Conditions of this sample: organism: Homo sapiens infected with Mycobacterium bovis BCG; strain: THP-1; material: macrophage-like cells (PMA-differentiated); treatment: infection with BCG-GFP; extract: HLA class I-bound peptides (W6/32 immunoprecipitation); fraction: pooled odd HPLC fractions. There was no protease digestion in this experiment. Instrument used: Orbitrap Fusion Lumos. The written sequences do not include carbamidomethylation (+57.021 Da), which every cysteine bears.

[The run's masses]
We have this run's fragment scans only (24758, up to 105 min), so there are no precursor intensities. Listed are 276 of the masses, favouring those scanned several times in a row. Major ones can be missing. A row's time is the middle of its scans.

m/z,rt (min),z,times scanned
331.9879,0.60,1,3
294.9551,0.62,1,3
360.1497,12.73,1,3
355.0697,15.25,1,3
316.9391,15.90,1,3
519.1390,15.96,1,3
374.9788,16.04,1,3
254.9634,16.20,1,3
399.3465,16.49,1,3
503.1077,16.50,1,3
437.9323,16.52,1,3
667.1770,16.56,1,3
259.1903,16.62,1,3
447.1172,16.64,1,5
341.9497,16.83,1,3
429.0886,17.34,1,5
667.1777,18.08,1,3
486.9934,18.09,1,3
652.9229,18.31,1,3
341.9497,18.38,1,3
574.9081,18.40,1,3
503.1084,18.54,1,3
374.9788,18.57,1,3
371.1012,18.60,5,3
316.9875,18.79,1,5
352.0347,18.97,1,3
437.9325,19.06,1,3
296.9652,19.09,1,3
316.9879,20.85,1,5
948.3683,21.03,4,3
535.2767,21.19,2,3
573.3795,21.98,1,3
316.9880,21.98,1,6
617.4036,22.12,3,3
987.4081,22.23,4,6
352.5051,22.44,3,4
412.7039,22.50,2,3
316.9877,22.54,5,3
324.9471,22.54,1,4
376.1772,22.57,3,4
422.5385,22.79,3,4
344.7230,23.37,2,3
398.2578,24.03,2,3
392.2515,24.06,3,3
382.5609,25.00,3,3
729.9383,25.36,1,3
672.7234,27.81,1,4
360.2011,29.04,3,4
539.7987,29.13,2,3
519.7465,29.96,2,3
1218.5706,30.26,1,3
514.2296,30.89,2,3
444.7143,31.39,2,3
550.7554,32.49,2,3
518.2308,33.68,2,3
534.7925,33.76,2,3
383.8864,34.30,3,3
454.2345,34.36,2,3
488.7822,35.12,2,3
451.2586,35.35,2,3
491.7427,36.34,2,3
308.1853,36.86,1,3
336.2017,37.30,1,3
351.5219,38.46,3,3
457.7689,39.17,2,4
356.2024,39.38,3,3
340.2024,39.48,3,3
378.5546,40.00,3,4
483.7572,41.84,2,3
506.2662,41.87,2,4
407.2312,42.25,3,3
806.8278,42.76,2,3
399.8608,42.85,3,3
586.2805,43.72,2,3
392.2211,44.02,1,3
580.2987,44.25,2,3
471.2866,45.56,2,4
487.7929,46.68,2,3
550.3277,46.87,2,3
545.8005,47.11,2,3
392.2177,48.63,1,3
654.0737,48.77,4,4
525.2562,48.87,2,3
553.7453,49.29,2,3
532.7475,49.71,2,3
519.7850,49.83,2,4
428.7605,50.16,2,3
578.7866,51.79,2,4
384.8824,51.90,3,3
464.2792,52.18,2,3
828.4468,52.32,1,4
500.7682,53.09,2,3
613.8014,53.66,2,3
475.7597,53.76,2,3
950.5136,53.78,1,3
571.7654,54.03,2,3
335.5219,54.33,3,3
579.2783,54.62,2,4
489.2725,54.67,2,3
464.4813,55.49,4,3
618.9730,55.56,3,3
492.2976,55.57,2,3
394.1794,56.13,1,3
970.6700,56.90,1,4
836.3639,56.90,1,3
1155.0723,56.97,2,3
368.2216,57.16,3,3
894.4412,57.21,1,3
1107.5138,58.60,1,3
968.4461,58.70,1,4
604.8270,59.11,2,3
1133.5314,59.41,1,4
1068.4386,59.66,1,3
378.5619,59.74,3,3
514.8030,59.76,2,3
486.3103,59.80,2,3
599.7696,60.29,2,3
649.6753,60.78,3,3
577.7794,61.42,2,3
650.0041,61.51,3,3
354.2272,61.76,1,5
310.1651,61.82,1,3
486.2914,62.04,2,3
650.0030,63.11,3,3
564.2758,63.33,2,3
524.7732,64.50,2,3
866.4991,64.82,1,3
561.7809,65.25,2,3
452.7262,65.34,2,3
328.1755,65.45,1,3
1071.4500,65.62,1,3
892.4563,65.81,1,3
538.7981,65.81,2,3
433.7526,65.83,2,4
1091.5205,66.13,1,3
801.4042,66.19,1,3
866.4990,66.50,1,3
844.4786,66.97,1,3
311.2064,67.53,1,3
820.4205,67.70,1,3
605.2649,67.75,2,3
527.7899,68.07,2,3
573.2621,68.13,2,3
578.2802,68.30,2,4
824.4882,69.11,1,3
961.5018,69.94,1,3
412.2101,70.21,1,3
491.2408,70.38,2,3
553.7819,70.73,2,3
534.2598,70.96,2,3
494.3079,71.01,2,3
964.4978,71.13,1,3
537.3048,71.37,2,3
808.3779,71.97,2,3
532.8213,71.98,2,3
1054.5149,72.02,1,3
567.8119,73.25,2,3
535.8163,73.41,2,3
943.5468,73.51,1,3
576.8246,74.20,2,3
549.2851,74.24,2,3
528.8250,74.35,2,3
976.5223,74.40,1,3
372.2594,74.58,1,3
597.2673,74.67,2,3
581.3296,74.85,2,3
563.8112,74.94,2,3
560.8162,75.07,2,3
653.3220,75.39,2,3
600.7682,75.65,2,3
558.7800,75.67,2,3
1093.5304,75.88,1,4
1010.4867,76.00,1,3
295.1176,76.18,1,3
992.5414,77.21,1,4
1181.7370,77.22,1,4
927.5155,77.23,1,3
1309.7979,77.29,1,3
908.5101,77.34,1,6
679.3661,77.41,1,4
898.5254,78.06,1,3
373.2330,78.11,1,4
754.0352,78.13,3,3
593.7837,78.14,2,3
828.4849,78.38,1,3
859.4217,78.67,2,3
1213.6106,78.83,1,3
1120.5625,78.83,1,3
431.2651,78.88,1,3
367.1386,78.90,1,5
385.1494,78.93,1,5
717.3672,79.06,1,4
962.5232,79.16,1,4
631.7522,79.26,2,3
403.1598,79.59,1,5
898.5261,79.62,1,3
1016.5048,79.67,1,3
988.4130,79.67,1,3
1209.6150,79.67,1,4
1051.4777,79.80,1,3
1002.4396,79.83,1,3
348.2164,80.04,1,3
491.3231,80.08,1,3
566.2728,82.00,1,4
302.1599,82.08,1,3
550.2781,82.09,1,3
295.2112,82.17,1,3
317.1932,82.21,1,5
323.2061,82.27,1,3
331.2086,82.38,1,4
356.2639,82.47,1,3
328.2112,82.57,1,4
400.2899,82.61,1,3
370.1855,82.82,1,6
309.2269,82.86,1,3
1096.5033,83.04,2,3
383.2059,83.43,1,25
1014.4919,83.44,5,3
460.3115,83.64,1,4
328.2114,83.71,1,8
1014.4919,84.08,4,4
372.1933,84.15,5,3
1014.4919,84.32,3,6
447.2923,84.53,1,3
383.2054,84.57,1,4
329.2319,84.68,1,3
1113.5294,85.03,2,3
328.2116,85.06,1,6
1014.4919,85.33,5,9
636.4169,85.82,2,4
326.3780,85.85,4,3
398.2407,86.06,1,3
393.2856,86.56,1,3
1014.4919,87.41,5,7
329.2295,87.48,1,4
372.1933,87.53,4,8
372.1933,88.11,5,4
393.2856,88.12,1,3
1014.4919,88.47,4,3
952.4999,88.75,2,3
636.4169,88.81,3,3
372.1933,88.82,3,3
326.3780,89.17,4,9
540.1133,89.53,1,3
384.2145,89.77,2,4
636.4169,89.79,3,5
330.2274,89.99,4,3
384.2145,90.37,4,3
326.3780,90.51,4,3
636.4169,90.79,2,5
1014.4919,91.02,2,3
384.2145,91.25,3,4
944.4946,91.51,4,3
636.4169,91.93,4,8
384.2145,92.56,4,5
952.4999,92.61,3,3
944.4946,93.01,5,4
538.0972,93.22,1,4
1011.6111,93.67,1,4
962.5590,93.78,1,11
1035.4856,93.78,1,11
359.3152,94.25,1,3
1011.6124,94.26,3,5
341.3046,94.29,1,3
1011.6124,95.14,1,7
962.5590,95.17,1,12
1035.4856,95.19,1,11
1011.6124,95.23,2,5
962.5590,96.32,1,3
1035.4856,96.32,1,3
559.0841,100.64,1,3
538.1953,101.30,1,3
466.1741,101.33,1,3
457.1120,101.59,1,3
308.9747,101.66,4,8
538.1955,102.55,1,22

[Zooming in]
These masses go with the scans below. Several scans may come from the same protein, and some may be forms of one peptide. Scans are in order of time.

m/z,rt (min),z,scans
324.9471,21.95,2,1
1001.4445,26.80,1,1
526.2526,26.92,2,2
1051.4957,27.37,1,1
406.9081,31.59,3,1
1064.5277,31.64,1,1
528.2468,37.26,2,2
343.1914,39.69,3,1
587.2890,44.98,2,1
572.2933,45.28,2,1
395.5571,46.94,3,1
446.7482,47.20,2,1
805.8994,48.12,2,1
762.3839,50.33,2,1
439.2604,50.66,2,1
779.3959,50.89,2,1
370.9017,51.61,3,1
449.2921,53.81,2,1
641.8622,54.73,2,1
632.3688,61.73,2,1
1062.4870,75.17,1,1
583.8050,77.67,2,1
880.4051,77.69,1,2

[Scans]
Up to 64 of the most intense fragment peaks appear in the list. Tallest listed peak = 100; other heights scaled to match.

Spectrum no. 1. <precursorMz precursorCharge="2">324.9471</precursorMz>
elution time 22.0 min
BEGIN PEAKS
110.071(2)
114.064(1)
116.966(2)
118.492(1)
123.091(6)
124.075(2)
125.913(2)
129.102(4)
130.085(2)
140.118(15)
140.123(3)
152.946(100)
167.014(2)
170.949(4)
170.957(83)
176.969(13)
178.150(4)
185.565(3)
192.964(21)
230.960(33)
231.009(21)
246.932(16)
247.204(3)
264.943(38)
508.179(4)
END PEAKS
Proposed sequence: none found

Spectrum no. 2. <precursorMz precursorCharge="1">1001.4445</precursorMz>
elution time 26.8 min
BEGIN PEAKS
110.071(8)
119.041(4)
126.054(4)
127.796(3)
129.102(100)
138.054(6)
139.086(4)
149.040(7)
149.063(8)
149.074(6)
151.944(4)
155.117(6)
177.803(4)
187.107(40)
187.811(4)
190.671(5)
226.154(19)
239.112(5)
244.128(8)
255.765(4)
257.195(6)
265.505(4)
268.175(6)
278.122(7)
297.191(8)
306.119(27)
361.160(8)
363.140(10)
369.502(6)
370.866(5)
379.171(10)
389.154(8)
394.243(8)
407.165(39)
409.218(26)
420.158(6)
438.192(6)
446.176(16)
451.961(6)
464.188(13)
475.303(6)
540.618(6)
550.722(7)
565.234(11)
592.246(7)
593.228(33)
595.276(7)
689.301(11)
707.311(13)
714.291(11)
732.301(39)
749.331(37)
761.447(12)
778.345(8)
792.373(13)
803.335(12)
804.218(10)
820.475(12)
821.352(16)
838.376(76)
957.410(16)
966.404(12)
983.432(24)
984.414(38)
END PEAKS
Proposed sequence: [-17.0265]-QGHTGERAY [very strong, 99%]
Peaks accounted for: 409.218 = y3, 595.276 = y5, 306.119 = b3, 407.165 = b4, 464.188 = b5, 593.228 = b6, 749.331 = b7, 389.154 = b4-H2O, 446.176 = b5-H2O, 732.301 = b7-NH3, 803.335 = b8-NH3, 278.122 = a3, 379.171 = a4, 565.234 = a6, 983.432 = prec-H2O, 984.414 = prec-NH3, 110.071 = imm(H)

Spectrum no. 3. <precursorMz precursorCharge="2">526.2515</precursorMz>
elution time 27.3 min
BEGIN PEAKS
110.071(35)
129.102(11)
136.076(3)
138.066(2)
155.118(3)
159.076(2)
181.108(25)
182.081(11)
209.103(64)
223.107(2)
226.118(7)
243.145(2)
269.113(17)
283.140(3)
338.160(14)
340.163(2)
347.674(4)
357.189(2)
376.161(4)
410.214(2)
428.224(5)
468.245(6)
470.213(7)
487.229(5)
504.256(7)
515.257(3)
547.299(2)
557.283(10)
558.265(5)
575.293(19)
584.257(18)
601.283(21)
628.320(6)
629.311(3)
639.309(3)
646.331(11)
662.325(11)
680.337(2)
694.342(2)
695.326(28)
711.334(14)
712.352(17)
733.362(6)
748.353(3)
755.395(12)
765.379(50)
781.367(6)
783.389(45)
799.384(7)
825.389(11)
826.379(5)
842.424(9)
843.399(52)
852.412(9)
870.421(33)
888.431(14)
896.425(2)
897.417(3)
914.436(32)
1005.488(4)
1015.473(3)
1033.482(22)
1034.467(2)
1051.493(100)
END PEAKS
Proposed sequence: HAFGGNKASY [very strong, 99%]
Peaks accounted for: 182.081 = y1, 269.113 = y2, 468.245 = y4, 639.309 = y6, 843.399 = y8, 914.436 = y9, 209.103 = b2, 470.213 = b5, 584.257 = b6, 712.352 = b7, 783.389 = b8, 870.421 = b9, 825.389 = y8-H2O, 826.379 = y8-NH3, 896.425 = y9-H2O, 897.417 = y9-NH3, 338.160 = b3-H2O, 694.342 = b7-H2O, 695.326 = b7-NH3, 347.674 = b7-H2O^2, 765.379 = b8-H2O, 852.412 = b9-H2O, 181.108 = a2, 755.395 = a8, 842.424 = a9, 1051.493 = prec, 159.076 = int AS, 243.145 = int NK, 357.189 = int GGNK, 376.161 = int FGGN, 110.071 = imm(H), 136.076 = imm(Y)

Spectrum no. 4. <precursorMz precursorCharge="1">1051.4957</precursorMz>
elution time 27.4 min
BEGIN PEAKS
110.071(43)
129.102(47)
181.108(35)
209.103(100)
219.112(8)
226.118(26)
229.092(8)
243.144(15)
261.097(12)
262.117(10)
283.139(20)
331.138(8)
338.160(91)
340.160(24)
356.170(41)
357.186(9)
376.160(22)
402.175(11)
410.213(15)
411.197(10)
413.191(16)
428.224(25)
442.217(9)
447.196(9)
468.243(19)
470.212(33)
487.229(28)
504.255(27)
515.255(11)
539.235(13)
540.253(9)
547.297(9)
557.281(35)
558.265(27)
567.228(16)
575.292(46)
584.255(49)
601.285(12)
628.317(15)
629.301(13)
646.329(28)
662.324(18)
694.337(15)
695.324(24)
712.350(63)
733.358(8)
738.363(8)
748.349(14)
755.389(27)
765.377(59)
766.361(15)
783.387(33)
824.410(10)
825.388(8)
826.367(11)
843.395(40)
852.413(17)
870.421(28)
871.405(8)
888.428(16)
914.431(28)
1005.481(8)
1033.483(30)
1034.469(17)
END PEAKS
Same neutral mass as scan 3, at another charge and at about the same time. The peaks in common include that scan's b5, b6, b7, b8, b9, y4, y8 and y9.
Proposed sequence: HAFGGNKASY [very strong, 99%]
Peaks accounted for: 468.243 = y4, 843.395 = y8, 914.431 = y9, 209.103 = b2, 356.170 = b3, 413.191 = b4, 470.212 = b5, 584.255 = b6, 712.350 = b7, 783.387 = b8, 870.421 = b9, 825.388 = y8-H2O, 826.367 = y8-NH3, 567.228 = b6-NH3, 694.337 = b7-H2O, 695.324 = b7-NH3, 765.377 = b8-H2O, 766.361 = b8-NH3, 852.413 = b9-H2O, 181.108 = a2, 442.217 = a5, 755.389 = a8, 1033.483 = prec-H2O, 1034.469 = prec-NH3, 219.112 = int AF, 229.092 = int GGN, 243.144 = int NK, 262.117 = int FGG, 357.186 = int GGNK, 376.160 = int FGGN, 110.071 = imm(H)

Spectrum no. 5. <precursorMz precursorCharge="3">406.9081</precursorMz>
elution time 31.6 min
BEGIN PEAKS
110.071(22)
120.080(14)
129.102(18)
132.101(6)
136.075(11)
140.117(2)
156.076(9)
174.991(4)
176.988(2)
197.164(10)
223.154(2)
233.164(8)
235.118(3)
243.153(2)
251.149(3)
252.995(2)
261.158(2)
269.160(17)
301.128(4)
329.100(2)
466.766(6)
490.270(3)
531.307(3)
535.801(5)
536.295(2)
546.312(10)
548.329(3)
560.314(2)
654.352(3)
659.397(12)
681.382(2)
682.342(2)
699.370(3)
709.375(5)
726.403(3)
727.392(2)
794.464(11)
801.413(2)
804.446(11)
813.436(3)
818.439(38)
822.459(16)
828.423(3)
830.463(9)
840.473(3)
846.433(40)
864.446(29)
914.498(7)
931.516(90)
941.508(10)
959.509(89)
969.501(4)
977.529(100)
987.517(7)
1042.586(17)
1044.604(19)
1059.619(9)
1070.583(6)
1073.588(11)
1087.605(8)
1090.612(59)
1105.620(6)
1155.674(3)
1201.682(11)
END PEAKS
Proposed sequence: KLFNRKYHL [very strong, 99%]
Peaks accounted for: 132.101 = y1, 269.160 = y2, 560.314 = y4, 830.463 = y6, 977.529 = y7, 1090.612 = y8, 659.397 = b5, 1087.605 = b8, 251.149 = y2-H2O, 813.436 = y6-NH3, 1073.588 = y8-NH3, 1070.583 = b8-NH3, 535.801 = b8-NH3^2, 1059.619 = a8, 546.312 = int FNRK, 110.071 = imm(H), 120.080 = imm(F), 136.075 = imm(Y)

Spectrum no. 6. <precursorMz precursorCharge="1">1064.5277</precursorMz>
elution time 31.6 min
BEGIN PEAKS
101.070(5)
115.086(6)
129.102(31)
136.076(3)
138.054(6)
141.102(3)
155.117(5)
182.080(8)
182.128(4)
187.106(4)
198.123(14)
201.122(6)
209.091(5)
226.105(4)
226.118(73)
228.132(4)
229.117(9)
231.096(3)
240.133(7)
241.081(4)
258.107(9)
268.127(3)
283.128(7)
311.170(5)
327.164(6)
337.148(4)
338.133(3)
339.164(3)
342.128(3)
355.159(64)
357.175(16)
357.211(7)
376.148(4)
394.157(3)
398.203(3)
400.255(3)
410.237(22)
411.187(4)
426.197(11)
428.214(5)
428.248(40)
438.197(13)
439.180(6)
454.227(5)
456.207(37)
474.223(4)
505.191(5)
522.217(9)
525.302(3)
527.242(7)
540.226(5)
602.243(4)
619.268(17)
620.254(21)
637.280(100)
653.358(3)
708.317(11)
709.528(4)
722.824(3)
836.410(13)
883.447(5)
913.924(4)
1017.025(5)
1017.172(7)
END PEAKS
Proposed sequence: VEKAPQETY [very strong, 99%]
Peaks accounted for: 182.080 = y1, 283.128 = y2, 540.226 = y4, 637.280 = y5, 708.317 = y6, 836.410 = y7, 229.117 = b2, 357.211 = b3, 428.248 = b4, 525.302 = b5, 653.358 = b6, 883.447 = b8, 394.157 = y3-H2O, 522.217 = y4-H2O, 619.268 = y5-H2O, 620.254 = y5-NH3, 410.237 = b4-H2O, 201.122 = a2, 400.255 = a4, 198.123 = int PQ-CO, 226.118 = int PQ, 231.096 = int ET, 258.107 = int QE, 337.148 = int PQE-H2O, 355.159 = int PQE, 426.197 = int APQE, 456.207 = int PQET, 101.070 = imm(Q), 136.076 = imm(Y)

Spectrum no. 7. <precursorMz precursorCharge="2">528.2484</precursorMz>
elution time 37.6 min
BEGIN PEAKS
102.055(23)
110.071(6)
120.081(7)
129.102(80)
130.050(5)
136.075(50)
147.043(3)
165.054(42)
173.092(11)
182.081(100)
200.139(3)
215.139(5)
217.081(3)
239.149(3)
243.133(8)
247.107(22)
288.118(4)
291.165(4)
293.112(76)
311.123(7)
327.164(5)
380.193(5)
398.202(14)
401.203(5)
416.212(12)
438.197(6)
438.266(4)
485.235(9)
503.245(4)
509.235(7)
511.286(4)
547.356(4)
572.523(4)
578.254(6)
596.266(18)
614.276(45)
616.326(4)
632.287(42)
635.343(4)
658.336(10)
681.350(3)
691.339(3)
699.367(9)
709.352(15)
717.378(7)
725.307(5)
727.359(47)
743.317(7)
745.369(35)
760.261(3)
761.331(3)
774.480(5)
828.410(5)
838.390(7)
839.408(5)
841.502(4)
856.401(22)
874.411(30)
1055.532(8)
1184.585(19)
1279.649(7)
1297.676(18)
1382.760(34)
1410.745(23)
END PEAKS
Proposed sequence: ESKASEIEY [very strong, 99%]
Peaks accounted for: 182.081 = y1, 311.123 = y2, 839.408 = y7, 217.081 = b2, 416.212 = b4, 503.245 = b5, 632.287 = b6, 745.369 = b7, 874.411 = b8, 293.112 = y2-H2O, 327.164 = b3-H2O, 398.202 = b4-H2O, 485.235 = b5-H2O, 614.276 = b6-H2O, 727.359 = b7-H2O, 856.401 = b8-H2O, 102.055 = a1, 717.378 = a7, 200.139 = int KA, 215.139 = int EI-CO, 243.133 = int EI, 288.118 = int ASE, 401.203 = int ASEI, 136.075 = imm(Y)

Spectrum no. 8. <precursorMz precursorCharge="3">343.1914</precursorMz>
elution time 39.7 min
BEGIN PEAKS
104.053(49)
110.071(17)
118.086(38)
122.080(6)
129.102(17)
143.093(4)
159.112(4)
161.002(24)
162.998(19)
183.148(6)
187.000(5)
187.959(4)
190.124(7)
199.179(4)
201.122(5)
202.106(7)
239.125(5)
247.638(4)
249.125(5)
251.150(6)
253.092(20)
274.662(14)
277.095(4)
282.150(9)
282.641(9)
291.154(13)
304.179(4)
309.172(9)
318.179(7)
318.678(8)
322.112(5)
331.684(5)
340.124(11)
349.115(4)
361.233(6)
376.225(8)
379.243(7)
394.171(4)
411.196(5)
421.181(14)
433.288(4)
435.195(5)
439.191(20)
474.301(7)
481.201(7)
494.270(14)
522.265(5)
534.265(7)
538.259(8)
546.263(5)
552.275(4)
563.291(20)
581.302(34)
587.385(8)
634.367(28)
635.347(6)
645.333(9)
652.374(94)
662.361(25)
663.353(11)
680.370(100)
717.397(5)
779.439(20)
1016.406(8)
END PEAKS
Proposed sequence: KLHDSVVMV [very strong, 99%]
Peaks accounted for: 118.086 = y1, 249.125 = y2, 379.243 = b3, 190.124 = b3^2, 494.270 = b4, 247.638 = b4^2, 581.302 = b5, 291.154 = b5^2, 680.370 = b6, 779.439 = b7, 361.233 = b3-H2O, 239.125 = b4-NH3^2, 563.291 = b5-H2O, 282.150 = b5-H2O^2, 282.641 = b5-NH3^2, 662.361 = b6-H2O, 331.684 = b6-H2O^2, 652.374 = a6, 251.150 = int LH, 253.092 = int HD, 322.112 = int HDS-H2O, 340.124 = int HDS, 439.191 = int HDSV, 104.053 = imm(M), 110.071 = imm(H)

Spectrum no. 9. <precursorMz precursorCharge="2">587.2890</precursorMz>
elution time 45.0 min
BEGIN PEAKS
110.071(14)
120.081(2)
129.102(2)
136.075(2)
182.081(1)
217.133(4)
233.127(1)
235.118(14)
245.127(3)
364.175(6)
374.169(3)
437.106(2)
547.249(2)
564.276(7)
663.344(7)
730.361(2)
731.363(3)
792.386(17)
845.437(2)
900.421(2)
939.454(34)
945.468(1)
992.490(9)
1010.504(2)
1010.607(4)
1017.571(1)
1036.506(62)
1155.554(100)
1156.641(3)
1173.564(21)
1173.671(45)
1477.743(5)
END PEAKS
Proposed sequence: HPFEVPREY [very strong, 99%]
Peaks accounted for: 182.081 = y1, 564.276 = y4, 663.344 = y5, 792.386 = y6, 939.454 = y7, 1036.506 = y8, 235.118 = b2, 992.490 = b8, 547.249 = y4-NH3, 364.175 = b3-H2O, 845.437 = b7-H2O, 1173.564 = prec, 217.133 = int PF-CO, 245.127 = int PF, 374.169 = int PFE, 110.071 = imm(H), 120.081 = imm(F), 136.075 = imm(Y)

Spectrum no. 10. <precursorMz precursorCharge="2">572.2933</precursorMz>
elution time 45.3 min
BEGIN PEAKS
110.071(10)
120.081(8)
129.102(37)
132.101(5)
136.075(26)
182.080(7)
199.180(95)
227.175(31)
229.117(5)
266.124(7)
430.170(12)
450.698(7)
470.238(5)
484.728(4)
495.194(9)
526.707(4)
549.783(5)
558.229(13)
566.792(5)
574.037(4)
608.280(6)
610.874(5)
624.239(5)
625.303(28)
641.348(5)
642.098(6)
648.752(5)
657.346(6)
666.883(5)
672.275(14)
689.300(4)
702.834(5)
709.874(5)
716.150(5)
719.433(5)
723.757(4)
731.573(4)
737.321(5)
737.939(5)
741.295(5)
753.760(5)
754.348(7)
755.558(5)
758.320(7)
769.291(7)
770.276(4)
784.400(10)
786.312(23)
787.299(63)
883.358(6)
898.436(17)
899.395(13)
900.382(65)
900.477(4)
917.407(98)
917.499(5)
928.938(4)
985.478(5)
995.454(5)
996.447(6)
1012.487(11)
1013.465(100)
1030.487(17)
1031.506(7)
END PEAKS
Proposed sequence: LLYEHQNNL [very strong, 99%]
Peaks accounted for: 132.101 = y1, 625.303 = y5, 754.348 = y6, 917.407 = y7, 1030.487 = y8, 227.175 = b2, 784.400 = b6, 898.436 = b7, 1012.487 = b8, 229.117 = y2-NH3, 608.280 = y5-NH3, 737.321 = y6-NH3, 899.395 = y7-H2O, 900.382 = y7-NH3, 450.698 = y7-NH3^2, 1013.465 = y8-NH3, 995.454 = b8-NH3, 199.180 = a2, 266.124 = int HQ, 430.170 = int YEH, 558.229 = int YEHQ, 110.071 = imm(H), 136.075 = imm(Y)

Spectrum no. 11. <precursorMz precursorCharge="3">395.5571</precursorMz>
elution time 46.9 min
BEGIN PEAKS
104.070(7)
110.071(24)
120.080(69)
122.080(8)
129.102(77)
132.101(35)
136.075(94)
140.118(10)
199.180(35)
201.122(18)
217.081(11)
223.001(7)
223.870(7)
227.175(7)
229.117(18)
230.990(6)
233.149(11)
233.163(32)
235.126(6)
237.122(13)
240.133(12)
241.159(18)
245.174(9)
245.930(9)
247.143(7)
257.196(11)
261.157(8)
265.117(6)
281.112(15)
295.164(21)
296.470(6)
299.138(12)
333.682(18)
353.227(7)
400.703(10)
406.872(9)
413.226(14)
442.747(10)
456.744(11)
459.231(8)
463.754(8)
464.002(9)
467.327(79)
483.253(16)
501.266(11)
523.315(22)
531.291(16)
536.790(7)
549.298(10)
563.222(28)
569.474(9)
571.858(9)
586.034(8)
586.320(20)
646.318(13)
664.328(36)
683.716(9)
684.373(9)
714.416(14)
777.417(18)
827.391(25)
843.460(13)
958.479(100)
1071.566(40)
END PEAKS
Proposed sequence: IIDEKKYYL [very strong, 99%]
Peaks accounted for: 132.101 = y1, 295.164 = y2, 586.320 = y4, 714.416 = y5, 843.460 = y6, 958.479 = y7, 1071.566 = y8, 227.175 = b2, 413.226 = y6-H2O^2, 199.180 = a2, 501.266 = int DEKK, 549.298 = int EKKY, 136.075 = imm(Y)

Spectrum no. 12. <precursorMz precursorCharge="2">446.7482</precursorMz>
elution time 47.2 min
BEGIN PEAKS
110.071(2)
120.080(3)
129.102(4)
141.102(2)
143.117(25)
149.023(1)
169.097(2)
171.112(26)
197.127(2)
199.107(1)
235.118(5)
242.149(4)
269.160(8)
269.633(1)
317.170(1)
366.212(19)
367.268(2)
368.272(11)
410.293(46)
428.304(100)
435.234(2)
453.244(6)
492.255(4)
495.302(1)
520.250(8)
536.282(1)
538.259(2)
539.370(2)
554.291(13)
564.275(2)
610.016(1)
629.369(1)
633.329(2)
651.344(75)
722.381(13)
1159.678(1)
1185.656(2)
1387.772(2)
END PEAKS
Proposed sequence: GLAPTSPHL [very strong, 99%]
Peaks accounted for: 269.160 = y2, 366.212 = y3, 453.244 = y4, 554.291 = y5, 651.344 = y6, 722.381 = y7, 171.112 = b2, 242.149 = b3, 435.234 = y4-H2O, 536.282 = y5-H2O, 633.329 = y6-H2O, 317.170 = y6-H2O^2, 143.117 = a2, 141.102 = int AP-CO, 169.097 = int AP, 199.107 = int PT, 235.118 = int PH, 520.250 = int PTSPH, 110.071 = imm(H)

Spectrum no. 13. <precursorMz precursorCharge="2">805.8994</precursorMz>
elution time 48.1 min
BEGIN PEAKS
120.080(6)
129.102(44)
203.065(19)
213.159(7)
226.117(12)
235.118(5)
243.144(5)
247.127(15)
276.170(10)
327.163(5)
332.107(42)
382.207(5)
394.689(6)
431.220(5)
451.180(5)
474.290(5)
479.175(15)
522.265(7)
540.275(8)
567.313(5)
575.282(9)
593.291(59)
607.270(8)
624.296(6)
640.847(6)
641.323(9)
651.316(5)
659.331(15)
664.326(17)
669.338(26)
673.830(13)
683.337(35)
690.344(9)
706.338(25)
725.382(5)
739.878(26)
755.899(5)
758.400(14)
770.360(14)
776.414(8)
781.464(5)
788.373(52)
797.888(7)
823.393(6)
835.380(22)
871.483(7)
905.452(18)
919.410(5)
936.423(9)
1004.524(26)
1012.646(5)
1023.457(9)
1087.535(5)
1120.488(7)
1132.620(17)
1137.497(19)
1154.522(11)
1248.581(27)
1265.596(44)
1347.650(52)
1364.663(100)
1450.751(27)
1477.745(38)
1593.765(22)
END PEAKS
Proposed sequence: SDEFKVETSNKVLD [very strong, 99%]
Peaks accounted for: 247.127 = y2, 474.290 = y4, 776.414 = y7, 905.452 = y8, 1004.524 = y9, 1132.620 = y10, 203.065 = b2, 332.107 = b3, 479.175 = b4, 607.270 = b5, 706.338 = b6, 835.380 = b7, 936.423 = b8, 1023.457 = b9, 1137.497 = b10, 1265.596 = b11, 1364.663 = b12, 1477.745 = b13, 758.400 = y7-H2O, 624.296 = b11-H2O^2, 673.830 = b12-H2O^2, 451.180 = a4, 213.159 = int VL, 243.144 = int NK, 276.170 = int FK, 431.220 = int TSNK, 120.080 = imm(F)

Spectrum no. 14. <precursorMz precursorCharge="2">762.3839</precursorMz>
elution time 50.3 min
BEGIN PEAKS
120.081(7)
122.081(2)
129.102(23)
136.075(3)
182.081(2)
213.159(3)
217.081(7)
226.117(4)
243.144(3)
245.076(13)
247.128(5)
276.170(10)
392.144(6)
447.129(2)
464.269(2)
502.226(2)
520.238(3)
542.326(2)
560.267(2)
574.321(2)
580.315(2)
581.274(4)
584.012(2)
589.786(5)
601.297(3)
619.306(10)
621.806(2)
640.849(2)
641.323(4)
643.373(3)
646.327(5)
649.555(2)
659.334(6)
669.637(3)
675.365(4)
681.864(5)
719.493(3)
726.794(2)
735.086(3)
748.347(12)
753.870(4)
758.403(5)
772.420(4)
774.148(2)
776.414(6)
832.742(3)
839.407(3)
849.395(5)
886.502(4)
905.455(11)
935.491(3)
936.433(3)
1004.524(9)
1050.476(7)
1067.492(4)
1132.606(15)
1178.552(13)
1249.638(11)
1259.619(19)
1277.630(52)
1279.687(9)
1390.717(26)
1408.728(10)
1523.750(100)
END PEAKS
Relative to scan 13, this peptide measures about 87.03 Da lighter. Recurring here: scan 13's y2, y7, y8, y9 and y10. Shifted by that mass: scan 13's b3 to 245.076 (b2 here), b4 to 392.144 (b3 here), b5 to 520.238 (b4 here), b6 to 619.306 (b5 here), b7 to 748.347 (b6 here).
Proposed sequence: DEFKVETSNKVLD [very strong, 99%]
Peaks accounted for: 247.128 = y2, 675.365 = y6, 776.414 = y7, 905.455 = y8, 1004.524 = y9, 1132.606 = y10, 1279.687 = y11, 1408.728 = y12, 245.076 = b2, 392.144 = b3, 520.238 = b4, 619.306 = b5, 748.347 = b6, 849.395 = b7, 936.433 = b8, 1050.476 = b9, 589.786 = b10^2, 1277.630 = b11, 1390.717 = b12, 758.403 = y7-H2O, 502.226 = b4-H2O, 601.297 = b5-H2O, 581.274 = b10-NH3^2, 1259.619 = b11-H2O, 217.081 = a2, 1249.638 = a11, 753.870 = prec-NH3^2, 1523.750 = prec, 213.159 = int VL, 243.144 = int NK, 276.170 = int FK, 120.081 = imm(F)

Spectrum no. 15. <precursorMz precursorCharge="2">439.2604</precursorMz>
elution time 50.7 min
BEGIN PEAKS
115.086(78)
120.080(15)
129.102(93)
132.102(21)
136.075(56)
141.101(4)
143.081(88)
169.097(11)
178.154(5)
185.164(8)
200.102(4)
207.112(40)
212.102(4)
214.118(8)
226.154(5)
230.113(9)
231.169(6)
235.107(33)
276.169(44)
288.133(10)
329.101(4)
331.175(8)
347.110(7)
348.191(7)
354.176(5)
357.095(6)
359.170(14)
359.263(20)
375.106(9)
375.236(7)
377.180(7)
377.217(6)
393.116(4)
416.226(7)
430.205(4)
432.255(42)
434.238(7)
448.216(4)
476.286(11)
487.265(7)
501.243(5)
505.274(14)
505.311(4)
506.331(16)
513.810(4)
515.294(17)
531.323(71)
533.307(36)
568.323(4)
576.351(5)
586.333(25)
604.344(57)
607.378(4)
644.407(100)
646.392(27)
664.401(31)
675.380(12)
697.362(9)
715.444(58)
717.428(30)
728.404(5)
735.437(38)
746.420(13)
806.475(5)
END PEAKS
Proposed sequence: AAAGTFKVL [very strong, 99%]
Peaks accounted for: 132.102 = y1, 231.169 = y2, 359.263 = y3, 506.331 = y4, 607.378 = y5, 664.401 = y6, 735.437 = y7, 806.475 = y8, 143.081 = b2, 214.118 = b3, 746.420 = b8, 646.392 = y6-H2O, 717.428 = y7-H2O, 354.176 = b5-H2O, 501.243 = b6-H2O, 728.404 = b8-H2O, 115.086 = a2, 200.102 = int AAG, 212.102 = int AGT-H2O, 230.113 = int AGT, 375.236 = int FKV, 377.180 = int AGTF, 377.217 = int TFK, 434.238 = int GTFK, 476.286 = int TFKV, 120.080 = imm(F)

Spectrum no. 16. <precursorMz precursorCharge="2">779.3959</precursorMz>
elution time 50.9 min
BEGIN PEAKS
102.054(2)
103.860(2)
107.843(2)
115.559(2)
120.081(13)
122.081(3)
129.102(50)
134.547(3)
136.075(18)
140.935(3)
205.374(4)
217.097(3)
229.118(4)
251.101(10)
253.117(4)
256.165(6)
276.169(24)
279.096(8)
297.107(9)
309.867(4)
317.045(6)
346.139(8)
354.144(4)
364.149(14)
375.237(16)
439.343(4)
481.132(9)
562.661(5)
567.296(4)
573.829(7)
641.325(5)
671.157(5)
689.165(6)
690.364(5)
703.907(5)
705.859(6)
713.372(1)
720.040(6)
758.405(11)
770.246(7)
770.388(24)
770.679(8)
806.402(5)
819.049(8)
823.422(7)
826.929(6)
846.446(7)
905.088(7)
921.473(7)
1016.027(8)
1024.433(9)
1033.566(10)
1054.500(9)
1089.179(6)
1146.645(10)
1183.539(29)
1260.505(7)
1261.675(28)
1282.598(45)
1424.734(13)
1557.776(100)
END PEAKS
Proposed sequence: FKVETSNKVLDYD [very strong, 99%]
Peaks accounted for: 297.107 = y2, 1054.500 = y9, 1183.539 = y10, 1282.598 = y11, 705.859 = y12^2, 276.169 = b2, 375.237 = b3, 806.402 = b7, 1033.566 = b9, 1146.645 = b10, 573.829 = b10^2, 1261.675 = b11, 1424.734 = b12, 279.096 = y2-H2O, 770.388 = prec-H2O^2, 1557.776 = prec, 229.118 = int VE, 102.054 = imm(E), 120.081 = imm(F), 136.075 = imm(Y)

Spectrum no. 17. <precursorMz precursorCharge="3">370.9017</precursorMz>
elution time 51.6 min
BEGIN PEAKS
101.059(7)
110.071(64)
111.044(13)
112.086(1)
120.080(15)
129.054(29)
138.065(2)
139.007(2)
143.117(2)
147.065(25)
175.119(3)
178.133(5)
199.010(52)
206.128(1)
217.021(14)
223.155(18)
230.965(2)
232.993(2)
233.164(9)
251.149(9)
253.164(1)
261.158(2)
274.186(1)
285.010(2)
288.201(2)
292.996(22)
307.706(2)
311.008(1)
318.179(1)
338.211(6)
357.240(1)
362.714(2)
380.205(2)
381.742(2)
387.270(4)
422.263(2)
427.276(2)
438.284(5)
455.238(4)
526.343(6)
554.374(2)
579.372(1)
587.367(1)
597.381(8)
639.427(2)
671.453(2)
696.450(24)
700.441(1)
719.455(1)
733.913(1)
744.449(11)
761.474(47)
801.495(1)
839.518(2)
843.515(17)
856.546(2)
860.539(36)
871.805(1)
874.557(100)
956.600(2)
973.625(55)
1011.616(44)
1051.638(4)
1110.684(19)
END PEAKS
Proposed sequence: HLFGLRIRV [very strong, 99%]
Peaks accounted for: 274.186 = y2, 387.270 = y3, 357.240 = y6^2, 860.539 = y7, 973.625 = y8, 251.149 = b2, 455.238 = b4, 362.714 = b6^2, 526.343 = y4-NH3, 639.427 = y5-NH3, 696.450 = y6-NH3, 843.515 = y7-NH3, 422.263 = y7-NH3^2, 956.600 = y8-NH3, 380.205 = b3-H2O, 223.155 = a2, 1110.684 = prec, 318.179 = int LFG, 110.071 = imm(H), 112.086 = imm(R-NH3), 120.080 = imm(F)

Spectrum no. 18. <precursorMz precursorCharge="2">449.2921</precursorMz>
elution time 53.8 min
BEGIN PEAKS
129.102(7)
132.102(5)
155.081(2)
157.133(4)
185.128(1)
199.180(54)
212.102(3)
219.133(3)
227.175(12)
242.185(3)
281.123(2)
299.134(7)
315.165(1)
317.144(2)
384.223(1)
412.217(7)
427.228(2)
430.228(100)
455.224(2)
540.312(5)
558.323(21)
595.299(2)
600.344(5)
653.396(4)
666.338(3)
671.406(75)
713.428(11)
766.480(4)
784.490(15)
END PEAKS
Proposed sequence: LILKPGGSL [very strong, 99%]
Peaks accounted for: 132.102 = y1, 219.133 = y2, 430.228 = y5, 558.323 = y6, 671.406 = y7, 784.490 = y8, 227.175 = b2, 766.480 = b8, 315.165 = y4-H2O, 412.217 = y5-H2O, 540.312 = y6-H2O, 653.396 = y7-H2O, 199.180 = a2, 155.081 = int PG, 212.102 = int PGG, 242.185 = int LK, 299.134 = int PGGS

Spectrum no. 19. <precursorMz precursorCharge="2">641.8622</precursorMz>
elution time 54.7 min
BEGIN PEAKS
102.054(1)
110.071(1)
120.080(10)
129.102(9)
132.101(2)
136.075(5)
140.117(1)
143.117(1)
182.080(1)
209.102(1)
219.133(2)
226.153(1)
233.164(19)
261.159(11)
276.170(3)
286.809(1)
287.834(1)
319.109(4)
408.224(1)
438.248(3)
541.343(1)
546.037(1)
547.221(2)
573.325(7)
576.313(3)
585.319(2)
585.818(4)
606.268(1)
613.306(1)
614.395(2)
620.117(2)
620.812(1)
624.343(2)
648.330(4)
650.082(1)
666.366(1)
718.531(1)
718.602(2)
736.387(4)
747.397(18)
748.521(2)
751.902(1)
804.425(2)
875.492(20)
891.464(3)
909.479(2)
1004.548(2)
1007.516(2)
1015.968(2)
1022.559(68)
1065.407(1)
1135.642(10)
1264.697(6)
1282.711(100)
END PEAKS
Proposed sequence: FLFKVRESGSL [very strong, 99%]
Peaks accounted for: 132.101 = y1, 219.133 = y2, 648.330 = y6, 747.397 = y7, 875.492 = y8, 438.248 = y8^2, 1022.559 = y9, 1135.642 = y10, 261.159 = b2, 408.224 = b3, 576.313 = b10^2, 1004.548 = y9-H2O, 233.164 = a2, 1282.711 = prec, 276.170 = int FK, 102.054 = imm(E), 120.080 = imm(F)

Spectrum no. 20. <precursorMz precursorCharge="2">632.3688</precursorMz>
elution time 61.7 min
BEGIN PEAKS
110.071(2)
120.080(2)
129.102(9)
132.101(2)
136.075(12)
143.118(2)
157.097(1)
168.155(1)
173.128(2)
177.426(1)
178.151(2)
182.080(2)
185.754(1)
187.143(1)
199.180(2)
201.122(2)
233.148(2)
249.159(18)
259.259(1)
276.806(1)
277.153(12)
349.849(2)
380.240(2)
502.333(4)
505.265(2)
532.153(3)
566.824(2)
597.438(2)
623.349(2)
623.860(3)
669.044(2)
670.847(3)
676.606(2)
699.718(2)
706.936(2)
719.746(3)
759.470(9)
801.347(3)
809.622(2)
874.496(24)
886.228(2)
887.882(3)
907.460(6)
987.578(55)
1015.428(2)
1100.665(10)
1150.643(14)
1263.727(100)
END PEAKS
Proposed sequence: YLLDKETLRL [very strong, 99%]
Peaks accounted for: 132.101 = y1, 502.333 = y4, 759.470 = y6, 380.240 = y6^2, 874.496 = y7, 987.578 = y8, 1100.665 = y9, 277.153 = b2, 505.265 = b4, 566.824 = b9^2, 249.159 = a2, 623.860 = prec-NH3^2, 1263.727 = prec, 136.075 = imm(Y)

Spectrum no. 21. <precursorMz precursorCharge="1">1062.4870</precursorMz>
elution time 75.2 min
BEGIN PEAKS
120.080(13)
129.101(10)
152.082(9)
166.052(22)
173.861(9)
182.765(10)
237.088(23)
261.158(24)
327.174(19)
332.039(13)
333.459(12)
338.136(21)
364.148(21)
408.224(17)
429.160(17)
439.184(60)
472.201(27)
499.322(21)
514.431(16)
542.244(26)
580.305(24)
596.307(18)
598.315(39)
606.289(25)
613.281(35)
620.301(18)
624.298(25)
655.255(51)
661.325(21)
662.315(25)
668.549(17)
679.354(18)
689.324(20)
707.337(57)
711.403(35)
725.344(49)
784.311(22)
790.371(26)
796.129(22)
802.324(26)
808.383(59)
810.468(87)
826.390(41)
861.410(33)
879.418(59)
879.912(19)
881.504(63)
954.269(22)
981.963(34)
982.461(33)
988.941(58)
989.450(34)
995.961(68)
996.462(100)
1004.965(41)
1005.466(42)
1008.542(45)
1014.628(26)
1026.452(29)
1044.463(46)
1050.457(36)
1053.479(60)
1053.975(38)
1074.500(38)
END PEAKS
Proposed sequence: FLFSETTAM[+15.9949] [strong, 90%]
Peaks accounted for: 166.052 = y1, 237.088 = y2, 338.136 = y3, 439.184 = y4, 655.255 = y6, 802.324 = y7, 261.158 = b2, 408.224 = b3, 624.298 = b5, 725.344 = b6, 826.390 = b7, 784.311 = y7-H2O, 606.289 = b5-H2O, 707.337 = b6-H2O, 808.383 = b7-H2O, 879.418 = b8-H2O, 596.307 = a5, 1044.463 = prec-H2O, 364.148 = int FSE, 120.080 = imm(F)

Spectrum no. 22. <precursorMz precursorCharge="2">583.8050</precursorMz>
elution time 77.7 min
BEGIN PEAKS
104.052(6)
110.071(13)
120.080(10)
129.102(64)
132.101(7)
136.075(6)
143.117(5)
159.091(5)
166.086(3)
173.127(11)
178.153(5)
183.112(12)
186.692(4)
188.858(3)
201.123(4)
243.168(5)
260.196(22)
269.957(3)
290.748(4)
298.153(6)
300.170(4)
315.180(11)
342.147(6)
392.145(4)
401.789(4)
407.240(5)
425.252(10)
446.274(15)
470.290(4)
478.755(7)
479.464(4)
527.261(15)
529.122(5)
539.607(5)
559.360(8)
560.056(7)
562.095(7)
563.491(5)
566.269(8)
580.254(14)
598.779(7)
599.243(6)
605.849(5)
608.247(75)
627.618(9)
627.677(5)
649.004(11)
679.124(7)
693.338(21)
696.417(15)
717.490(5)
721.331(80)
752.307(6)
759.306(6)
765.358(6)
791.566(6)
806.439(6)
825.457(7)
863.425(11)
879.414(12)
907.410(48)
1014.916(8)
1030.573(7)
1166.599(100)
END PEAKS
Proposed sequence: [-17.0265]-QVMEHIWKL [very strong, 99%]
Peaks accounted for: 132.101 = y1, 260.196 = y2, 446.274 = y3, 559.360 = y4, 696.417 = y5, 825.457 = y6, 478.755 = y7^2, 342.147 = b3, 608.247 = b5, 721.331 = b6, 907.410 = b7, 243.168 = y2-NH3, 183.112 = a2, 580.254 = a5, 693.338 = a6, 879.414 = a7, 1166.599 = prec, 300.170 = int IW, 315.180 = int WK, 566.269 = int EHIW, 104.052 = imm(M), 110.071 = imm(H), 159.091 = imm(W)

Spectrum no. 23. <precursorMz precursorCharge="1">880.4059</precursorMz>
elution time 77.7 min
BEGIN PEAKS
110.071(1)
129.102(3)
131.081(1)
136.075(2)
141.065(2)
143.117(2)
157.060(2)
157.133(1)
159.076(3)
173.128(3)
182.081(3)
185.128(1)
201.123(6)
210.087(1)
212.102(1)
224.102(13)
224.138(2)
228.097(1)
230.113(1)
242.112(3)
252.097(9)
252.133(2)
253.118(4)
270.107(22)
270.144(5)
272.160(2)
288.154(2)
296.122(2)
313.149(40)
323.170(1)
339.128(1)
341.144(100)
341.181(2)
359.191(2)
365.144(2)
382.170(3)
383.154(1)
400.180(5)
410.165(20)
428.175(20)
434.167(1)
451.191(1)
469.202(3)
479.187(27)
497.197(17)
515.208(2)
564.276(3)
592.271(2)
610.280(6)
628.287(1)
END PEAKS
Proposed sequence: [-17.0265]-QSAASSLAY [very strong, 99%]
Peaks accounted for: 182.081 = y1, 253.118 = y2, 270.107 = b3, 341.144 = b4, 428.175 = b5, 515.208 = b6, 628.287 = b7, 410.165 = b5-H2O, 497.197 = b6-H2O, 610.280 = b7-H2O, 242.112 = a3, 313.149 = a4, 400.180 = a5, 131.081 = int SA-CO, 141.065 = int SA-H2O, 157.133 = int LA-CO, 159.076 = int SA, 173.128 = int SL-CO, 185.128 = int LA, 201.123 = int SL, 212.102 = int SAA-H2O, 230.113 = int SAA, 270.144 = int SSL-H2O, 272.160 = int SLA, 288.154 = int SSL, 359.191 = int ASSL, 136.075 = imm(Y)

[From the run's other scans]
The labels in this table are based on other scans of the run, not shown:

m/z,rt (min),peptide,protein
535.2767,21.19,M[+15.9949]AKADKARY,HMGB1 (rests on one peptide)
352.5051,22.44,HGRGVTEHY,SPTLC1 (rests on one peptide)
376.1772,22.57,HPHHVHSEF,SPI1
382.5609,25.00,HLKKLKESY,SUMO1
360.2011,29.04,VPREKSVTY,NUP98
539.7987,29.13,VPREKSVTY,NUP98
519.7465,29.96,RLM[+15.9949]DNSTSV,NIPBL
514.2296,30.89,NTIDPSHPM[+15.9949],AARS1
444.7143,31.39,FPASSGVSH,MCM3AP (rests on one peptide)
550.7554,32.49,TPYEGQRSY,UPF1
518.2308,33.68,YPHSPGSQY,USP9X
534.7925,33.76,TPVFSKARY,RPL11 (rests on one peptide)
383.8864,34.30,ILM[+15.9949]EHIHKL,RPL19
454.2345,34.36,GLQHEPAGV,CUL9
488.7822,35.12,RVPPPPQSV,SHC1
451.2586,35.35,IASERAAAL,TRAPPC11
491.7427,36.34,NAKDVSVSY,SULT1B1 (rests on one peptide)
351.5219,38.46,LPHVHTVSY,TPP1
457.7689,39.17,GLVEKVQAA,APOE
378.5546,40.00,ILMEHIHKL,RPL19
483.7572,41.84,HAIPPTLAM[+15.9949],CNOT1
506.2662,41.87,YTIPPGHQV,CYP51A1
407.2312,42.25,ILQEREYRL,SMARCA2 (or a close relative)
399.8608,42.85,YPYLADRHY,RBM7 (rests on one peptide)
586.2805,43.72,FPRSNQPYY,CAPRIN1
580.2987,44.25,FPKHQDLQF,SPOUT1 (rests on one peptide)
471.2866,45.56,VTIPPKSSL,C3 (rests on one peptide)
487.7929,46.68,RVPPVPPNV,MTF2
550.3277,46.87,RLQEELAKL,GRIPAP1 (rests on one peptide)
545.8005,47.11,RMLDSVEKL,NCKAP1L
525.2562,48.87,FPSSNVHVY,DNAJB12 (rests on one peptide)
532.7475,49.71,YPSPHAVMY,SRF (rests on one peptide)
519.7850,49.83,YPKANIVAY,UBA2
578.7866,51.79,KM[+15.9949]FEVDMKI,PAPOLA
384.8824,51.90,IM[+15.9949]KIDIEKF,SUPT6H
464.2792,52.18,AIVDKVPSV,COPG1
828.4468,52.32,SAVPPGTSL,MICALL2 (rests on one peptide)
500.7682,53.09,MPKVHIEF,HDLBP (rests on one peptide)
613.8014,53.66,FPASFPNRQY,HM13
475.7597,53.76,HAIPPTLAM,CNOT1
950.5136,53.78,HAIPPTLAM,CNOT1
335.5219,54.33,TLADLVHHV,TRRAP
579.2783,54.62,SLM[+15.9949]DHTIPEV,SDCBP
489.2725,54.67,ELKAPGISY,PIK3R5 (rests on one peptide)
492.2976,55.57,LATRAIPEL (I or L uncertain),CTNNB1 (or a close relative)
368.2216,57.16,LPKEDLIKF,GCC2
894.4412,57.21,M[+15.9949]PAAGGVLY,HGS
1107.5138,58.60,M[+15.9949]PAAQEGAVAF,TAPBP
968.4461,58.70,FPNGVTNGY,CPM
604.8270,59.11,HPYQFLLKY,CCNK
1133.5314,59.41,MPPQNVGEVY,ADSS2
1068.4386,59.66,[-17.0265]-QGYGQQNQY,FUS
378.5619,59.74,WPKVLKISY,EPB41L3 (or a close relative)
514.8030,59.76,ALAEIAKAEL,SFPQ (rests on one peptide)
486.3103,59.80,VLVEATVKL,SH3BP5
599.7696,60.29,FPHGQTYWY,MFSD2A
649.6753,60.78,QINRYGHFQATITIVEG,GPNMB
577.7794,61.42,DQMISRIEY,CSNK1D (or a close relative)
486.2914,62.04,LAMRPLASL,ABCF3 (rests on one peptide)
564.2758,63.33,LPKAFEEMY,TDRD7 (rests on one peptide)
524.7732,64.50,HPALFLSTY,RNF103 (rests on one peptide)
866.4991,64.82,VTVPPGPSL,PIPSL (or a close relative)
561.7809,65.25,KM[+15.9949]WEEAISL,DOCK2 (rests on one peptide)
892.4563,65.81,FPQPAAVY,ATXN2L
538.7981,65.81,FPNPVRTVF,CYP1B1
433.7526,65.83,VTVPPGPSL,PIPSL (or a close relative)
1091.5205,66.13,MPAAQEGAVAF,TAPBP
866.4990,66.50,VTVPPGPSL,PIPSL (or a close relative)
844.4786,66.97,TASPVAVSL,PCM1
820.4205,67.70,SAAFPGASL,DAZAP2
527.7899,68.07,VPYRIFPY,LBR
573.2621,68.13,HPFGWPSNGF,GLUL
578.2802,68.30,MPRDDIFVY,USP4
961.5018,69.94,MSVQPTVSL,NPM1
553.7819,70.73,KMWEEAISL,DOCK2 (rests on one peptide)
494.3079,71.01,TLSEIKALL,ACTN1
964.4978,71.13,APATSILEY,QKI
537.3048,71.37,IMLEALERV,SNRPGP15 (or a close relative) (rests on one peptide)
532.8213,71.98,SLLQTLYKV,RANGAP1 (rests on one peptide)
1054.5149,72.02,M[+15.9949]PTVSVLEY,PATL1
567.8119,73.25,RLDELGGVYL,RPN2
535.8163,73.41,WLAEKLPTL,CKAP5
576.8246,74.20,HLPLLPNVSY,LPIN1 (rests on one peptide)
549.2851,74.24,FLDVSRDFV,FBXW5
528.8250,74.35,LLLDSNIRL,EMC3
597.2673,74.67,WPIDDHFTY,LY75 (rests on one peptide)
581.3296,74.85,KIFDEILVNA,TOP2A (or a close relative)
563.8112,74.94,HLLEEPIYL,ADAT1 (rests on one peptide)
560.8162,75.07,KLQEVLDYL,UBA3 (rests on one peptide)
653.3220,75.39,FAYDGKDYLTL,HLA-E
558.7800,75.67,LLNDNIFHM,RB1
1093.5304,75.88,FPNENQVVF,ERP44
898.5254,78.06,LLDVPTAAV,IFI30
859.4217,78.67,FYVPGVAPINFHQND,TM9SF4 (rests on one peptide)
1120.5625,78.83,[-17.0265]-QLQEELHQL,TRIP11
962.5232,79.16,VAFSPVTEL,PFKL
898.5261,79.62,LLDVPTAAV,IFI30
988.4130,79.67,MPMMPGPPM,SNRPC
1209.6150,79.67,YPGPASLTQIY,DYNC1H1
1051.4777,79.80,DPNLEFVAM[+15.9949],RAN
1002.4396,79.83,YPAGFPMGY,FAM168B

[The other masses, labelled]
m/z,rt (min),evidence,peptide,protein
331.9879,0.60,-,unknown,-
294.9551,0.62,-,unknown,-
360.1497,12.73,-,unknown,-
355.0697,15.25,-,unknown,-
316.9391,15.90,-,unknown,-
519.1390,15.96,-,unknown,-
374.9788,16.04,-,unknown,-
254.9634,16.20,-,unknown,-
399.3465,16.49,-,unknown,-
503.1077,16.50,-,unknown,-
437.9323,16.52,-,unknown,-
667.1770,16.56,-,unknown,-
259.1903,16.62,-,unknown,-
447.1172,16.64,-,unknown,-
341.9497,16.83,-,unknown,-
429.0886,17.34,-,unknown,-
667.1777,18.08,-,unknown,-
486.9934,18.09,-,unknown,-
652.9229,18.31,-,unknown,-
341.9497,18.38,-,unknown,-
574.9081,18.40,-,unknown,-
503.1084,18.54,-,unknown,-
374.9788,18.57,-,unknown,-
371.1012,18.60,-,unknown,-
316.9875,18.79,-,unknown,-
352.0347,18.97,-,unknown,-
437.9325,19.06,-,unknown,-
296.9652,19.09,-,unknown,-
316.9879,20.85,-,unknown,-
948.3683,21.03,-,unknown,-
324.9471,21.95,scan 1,unknown,-
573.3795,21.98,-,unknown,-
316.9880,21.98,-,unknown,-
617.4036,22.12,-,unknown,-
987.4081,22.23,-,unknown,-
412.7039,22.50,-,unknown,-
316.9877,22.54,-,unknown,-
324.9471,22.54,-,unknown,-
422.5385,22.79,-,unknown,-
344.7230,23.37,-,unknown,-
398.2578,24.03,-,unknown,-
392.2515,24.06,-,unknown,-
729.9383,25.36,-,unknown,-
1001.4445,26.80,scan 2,[-17.0265]-QGHTGERAY,ZNF417 (or a close relative)
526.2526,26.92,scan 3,HAFGGNKASY,DHX8
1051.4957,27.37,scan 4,HAFGGNKASY,DHX8
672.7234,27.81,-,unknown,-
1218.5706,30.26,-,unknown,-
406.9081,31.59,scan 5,KLFNRKYHL,ZNF417 (or a close relative)
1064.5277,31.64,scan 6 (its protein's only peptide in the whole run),VEKAPQETY,PSMC1 (rests on one peptide)
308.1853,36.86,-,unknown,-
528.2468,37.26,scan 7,ESKASEIEY,SYNE1
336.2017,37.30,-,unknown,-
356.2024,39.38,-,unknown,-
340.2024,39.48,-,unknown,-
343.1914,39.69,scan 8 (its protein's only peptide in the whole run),KLHDSVVMV,ADISSP (rests on one peptide)
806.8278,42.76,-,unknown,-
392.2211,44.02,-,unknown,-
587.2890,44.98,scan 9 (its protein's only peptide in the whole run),HPFEVPREY,DCAF13 (rests on one peptide)
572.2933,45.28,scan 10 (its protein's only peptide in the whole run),LLYEHQNNL,GAS8 (rests on one peptide)
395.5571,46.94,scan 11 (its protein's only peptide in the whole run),IIDEKKYYL,PPP1R8 (rests on one peptide)
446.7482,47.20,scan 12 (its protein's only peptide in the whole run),GLAPTSPHL,NR4A1 (rests on one peptide)
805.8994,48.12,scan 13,SDEFKVETSNKVLD,ADAM10
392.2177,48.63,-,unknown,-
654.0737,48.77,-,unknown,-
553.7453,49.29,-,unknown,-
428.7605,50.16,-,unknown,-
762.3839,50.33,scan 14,DEFKVETSNKVLD,ADAM10
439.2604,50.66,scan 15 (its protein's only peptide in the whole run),AAAGTFKVL,ZNF804A (rests on one peptide)
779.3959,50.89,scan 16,FKVETSNKVLDYD,ADAM10
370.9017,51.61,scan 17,HLFGLRIRV,MTF2
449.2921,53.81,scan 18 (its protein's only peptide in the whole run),LILKPGGSL,NLN (rests on one peptide)
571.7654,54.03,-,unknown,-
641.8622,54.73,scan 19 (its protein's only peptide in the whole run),FLFKVRESGSL,PTPN2 (or a close relative) (rests on one peptide)
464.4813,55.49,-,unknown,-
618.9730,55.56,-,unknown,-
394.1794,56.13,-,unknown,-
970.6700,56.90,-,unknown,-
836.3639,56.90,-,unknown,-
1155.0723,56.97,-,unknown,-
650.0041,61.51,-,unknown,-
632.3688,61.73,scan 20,YLLDKETLRL,ZER1
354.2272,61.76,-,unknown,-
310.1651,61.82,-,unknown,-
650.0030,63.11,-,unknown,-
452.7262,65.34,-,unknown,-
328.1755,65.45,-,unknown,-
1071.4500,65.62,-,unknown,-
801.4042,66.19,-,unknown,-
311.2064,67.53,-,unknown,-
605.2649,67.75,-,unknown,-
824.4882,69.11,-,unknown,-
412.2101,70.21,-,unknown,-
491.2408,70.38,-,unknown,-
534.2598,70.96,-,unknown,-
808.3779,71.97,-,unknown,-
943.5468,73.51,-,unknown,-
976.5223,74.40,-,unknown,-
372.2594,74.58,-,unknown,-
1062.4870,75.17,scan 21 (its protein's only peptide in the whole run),FLFSETTAM[+15.9949],TNFAIP3 (rests on one peptide)
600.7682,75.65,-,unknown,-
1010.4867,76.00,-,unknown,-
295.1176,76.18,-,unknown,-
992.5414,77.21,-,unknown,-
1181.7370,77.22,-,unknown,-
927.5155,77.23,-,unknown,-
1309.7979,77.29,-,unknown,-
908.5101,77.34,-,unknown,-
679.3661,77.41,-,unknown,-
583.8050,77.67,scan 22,[-17.0265]-QVMEHIWKL,NR2C2
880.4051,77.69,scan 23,[-17.0265]-QSAASSLAY,RBM14
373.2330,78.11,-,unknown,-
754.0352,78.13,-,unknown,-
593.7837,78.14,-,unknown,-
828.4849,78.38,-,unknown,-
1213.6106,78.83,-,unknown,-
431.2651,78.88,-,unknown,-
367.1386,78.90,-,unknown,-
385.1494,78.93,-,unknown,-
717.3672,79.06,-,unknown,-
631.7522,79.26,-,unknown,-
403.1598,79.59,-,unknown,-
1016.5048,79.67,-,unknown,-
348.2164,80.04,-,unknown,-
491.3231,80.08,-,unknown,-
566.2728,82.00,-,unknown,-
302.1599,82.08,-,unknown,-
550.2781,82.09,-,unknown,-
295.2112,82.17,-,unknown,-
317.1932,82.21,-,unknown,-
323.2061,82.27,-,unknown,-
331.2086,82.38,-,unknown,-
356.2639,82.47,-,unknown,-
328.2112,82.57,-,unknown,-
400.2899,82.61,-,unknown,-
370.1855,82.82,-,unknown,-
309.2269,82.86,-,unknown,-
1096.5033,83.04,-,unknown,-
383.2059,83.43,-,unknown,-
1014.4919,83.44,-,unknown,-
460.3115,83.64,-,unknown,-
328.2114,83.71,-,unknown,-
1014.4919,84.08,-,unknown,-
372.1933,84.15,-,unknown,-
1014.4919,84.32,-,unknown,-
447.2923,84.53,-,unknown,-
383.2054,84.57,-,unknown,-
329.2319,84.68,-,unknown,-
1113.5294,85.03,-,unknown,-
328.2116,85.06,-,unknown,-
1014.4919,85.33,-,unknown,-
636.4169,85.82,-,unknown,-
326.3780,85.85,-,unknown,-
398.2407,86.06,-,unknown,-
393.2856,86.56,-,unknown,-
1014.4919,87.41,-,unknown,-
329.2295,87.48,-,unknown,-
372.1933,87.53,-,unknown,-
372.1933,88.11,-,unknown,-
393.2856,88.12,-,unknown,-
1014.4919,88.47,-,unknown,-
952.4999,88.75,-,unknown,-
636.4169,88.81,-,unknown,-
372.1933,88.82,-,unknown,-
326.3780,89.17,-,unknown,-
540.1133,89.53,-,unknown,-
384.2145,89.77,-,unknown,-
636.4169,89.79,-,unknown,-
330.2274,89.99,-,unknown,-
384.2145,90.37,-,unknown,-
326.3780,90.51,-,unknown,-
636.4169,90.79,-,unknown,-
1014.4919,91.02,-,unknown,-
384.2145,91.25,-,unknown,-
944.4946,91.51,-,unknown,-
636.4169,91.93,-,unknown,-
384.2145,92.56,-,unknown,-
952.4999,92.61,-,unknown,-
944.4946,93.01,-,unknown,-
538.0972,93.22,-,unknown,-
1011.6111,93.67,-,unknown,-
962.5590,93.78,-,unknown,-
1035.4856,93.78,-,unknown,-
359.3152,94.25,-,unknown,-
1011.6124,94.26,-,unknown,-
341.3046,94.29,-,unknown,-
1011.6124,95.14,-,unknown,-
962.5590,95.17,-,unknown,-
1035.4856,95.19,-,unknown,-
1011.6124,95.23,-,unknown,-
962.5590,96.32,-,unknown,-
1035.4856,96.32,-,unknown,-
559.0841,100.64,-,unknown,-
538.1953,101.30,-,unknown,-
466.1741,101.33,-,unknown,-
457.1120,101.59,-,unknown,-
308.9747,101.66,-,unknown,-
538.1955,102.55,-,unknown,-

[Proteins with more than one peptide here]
- Scans 2 and 5: 2 peptides of Zinc finger protein 417 (ZNF417, Q8TAU3, Homo sapiens). These scans cover residues 344-352 and 443-451 of its 575 residues. Each could also come from a close relative.
- Scans 13, 14 and 16: 3 peptides of Disintegrin and metalloproteinase domain-containing protein 10 (ADAM10, O14672, Homo sapiens). These scans cover residues 83-98 of its 748 residues.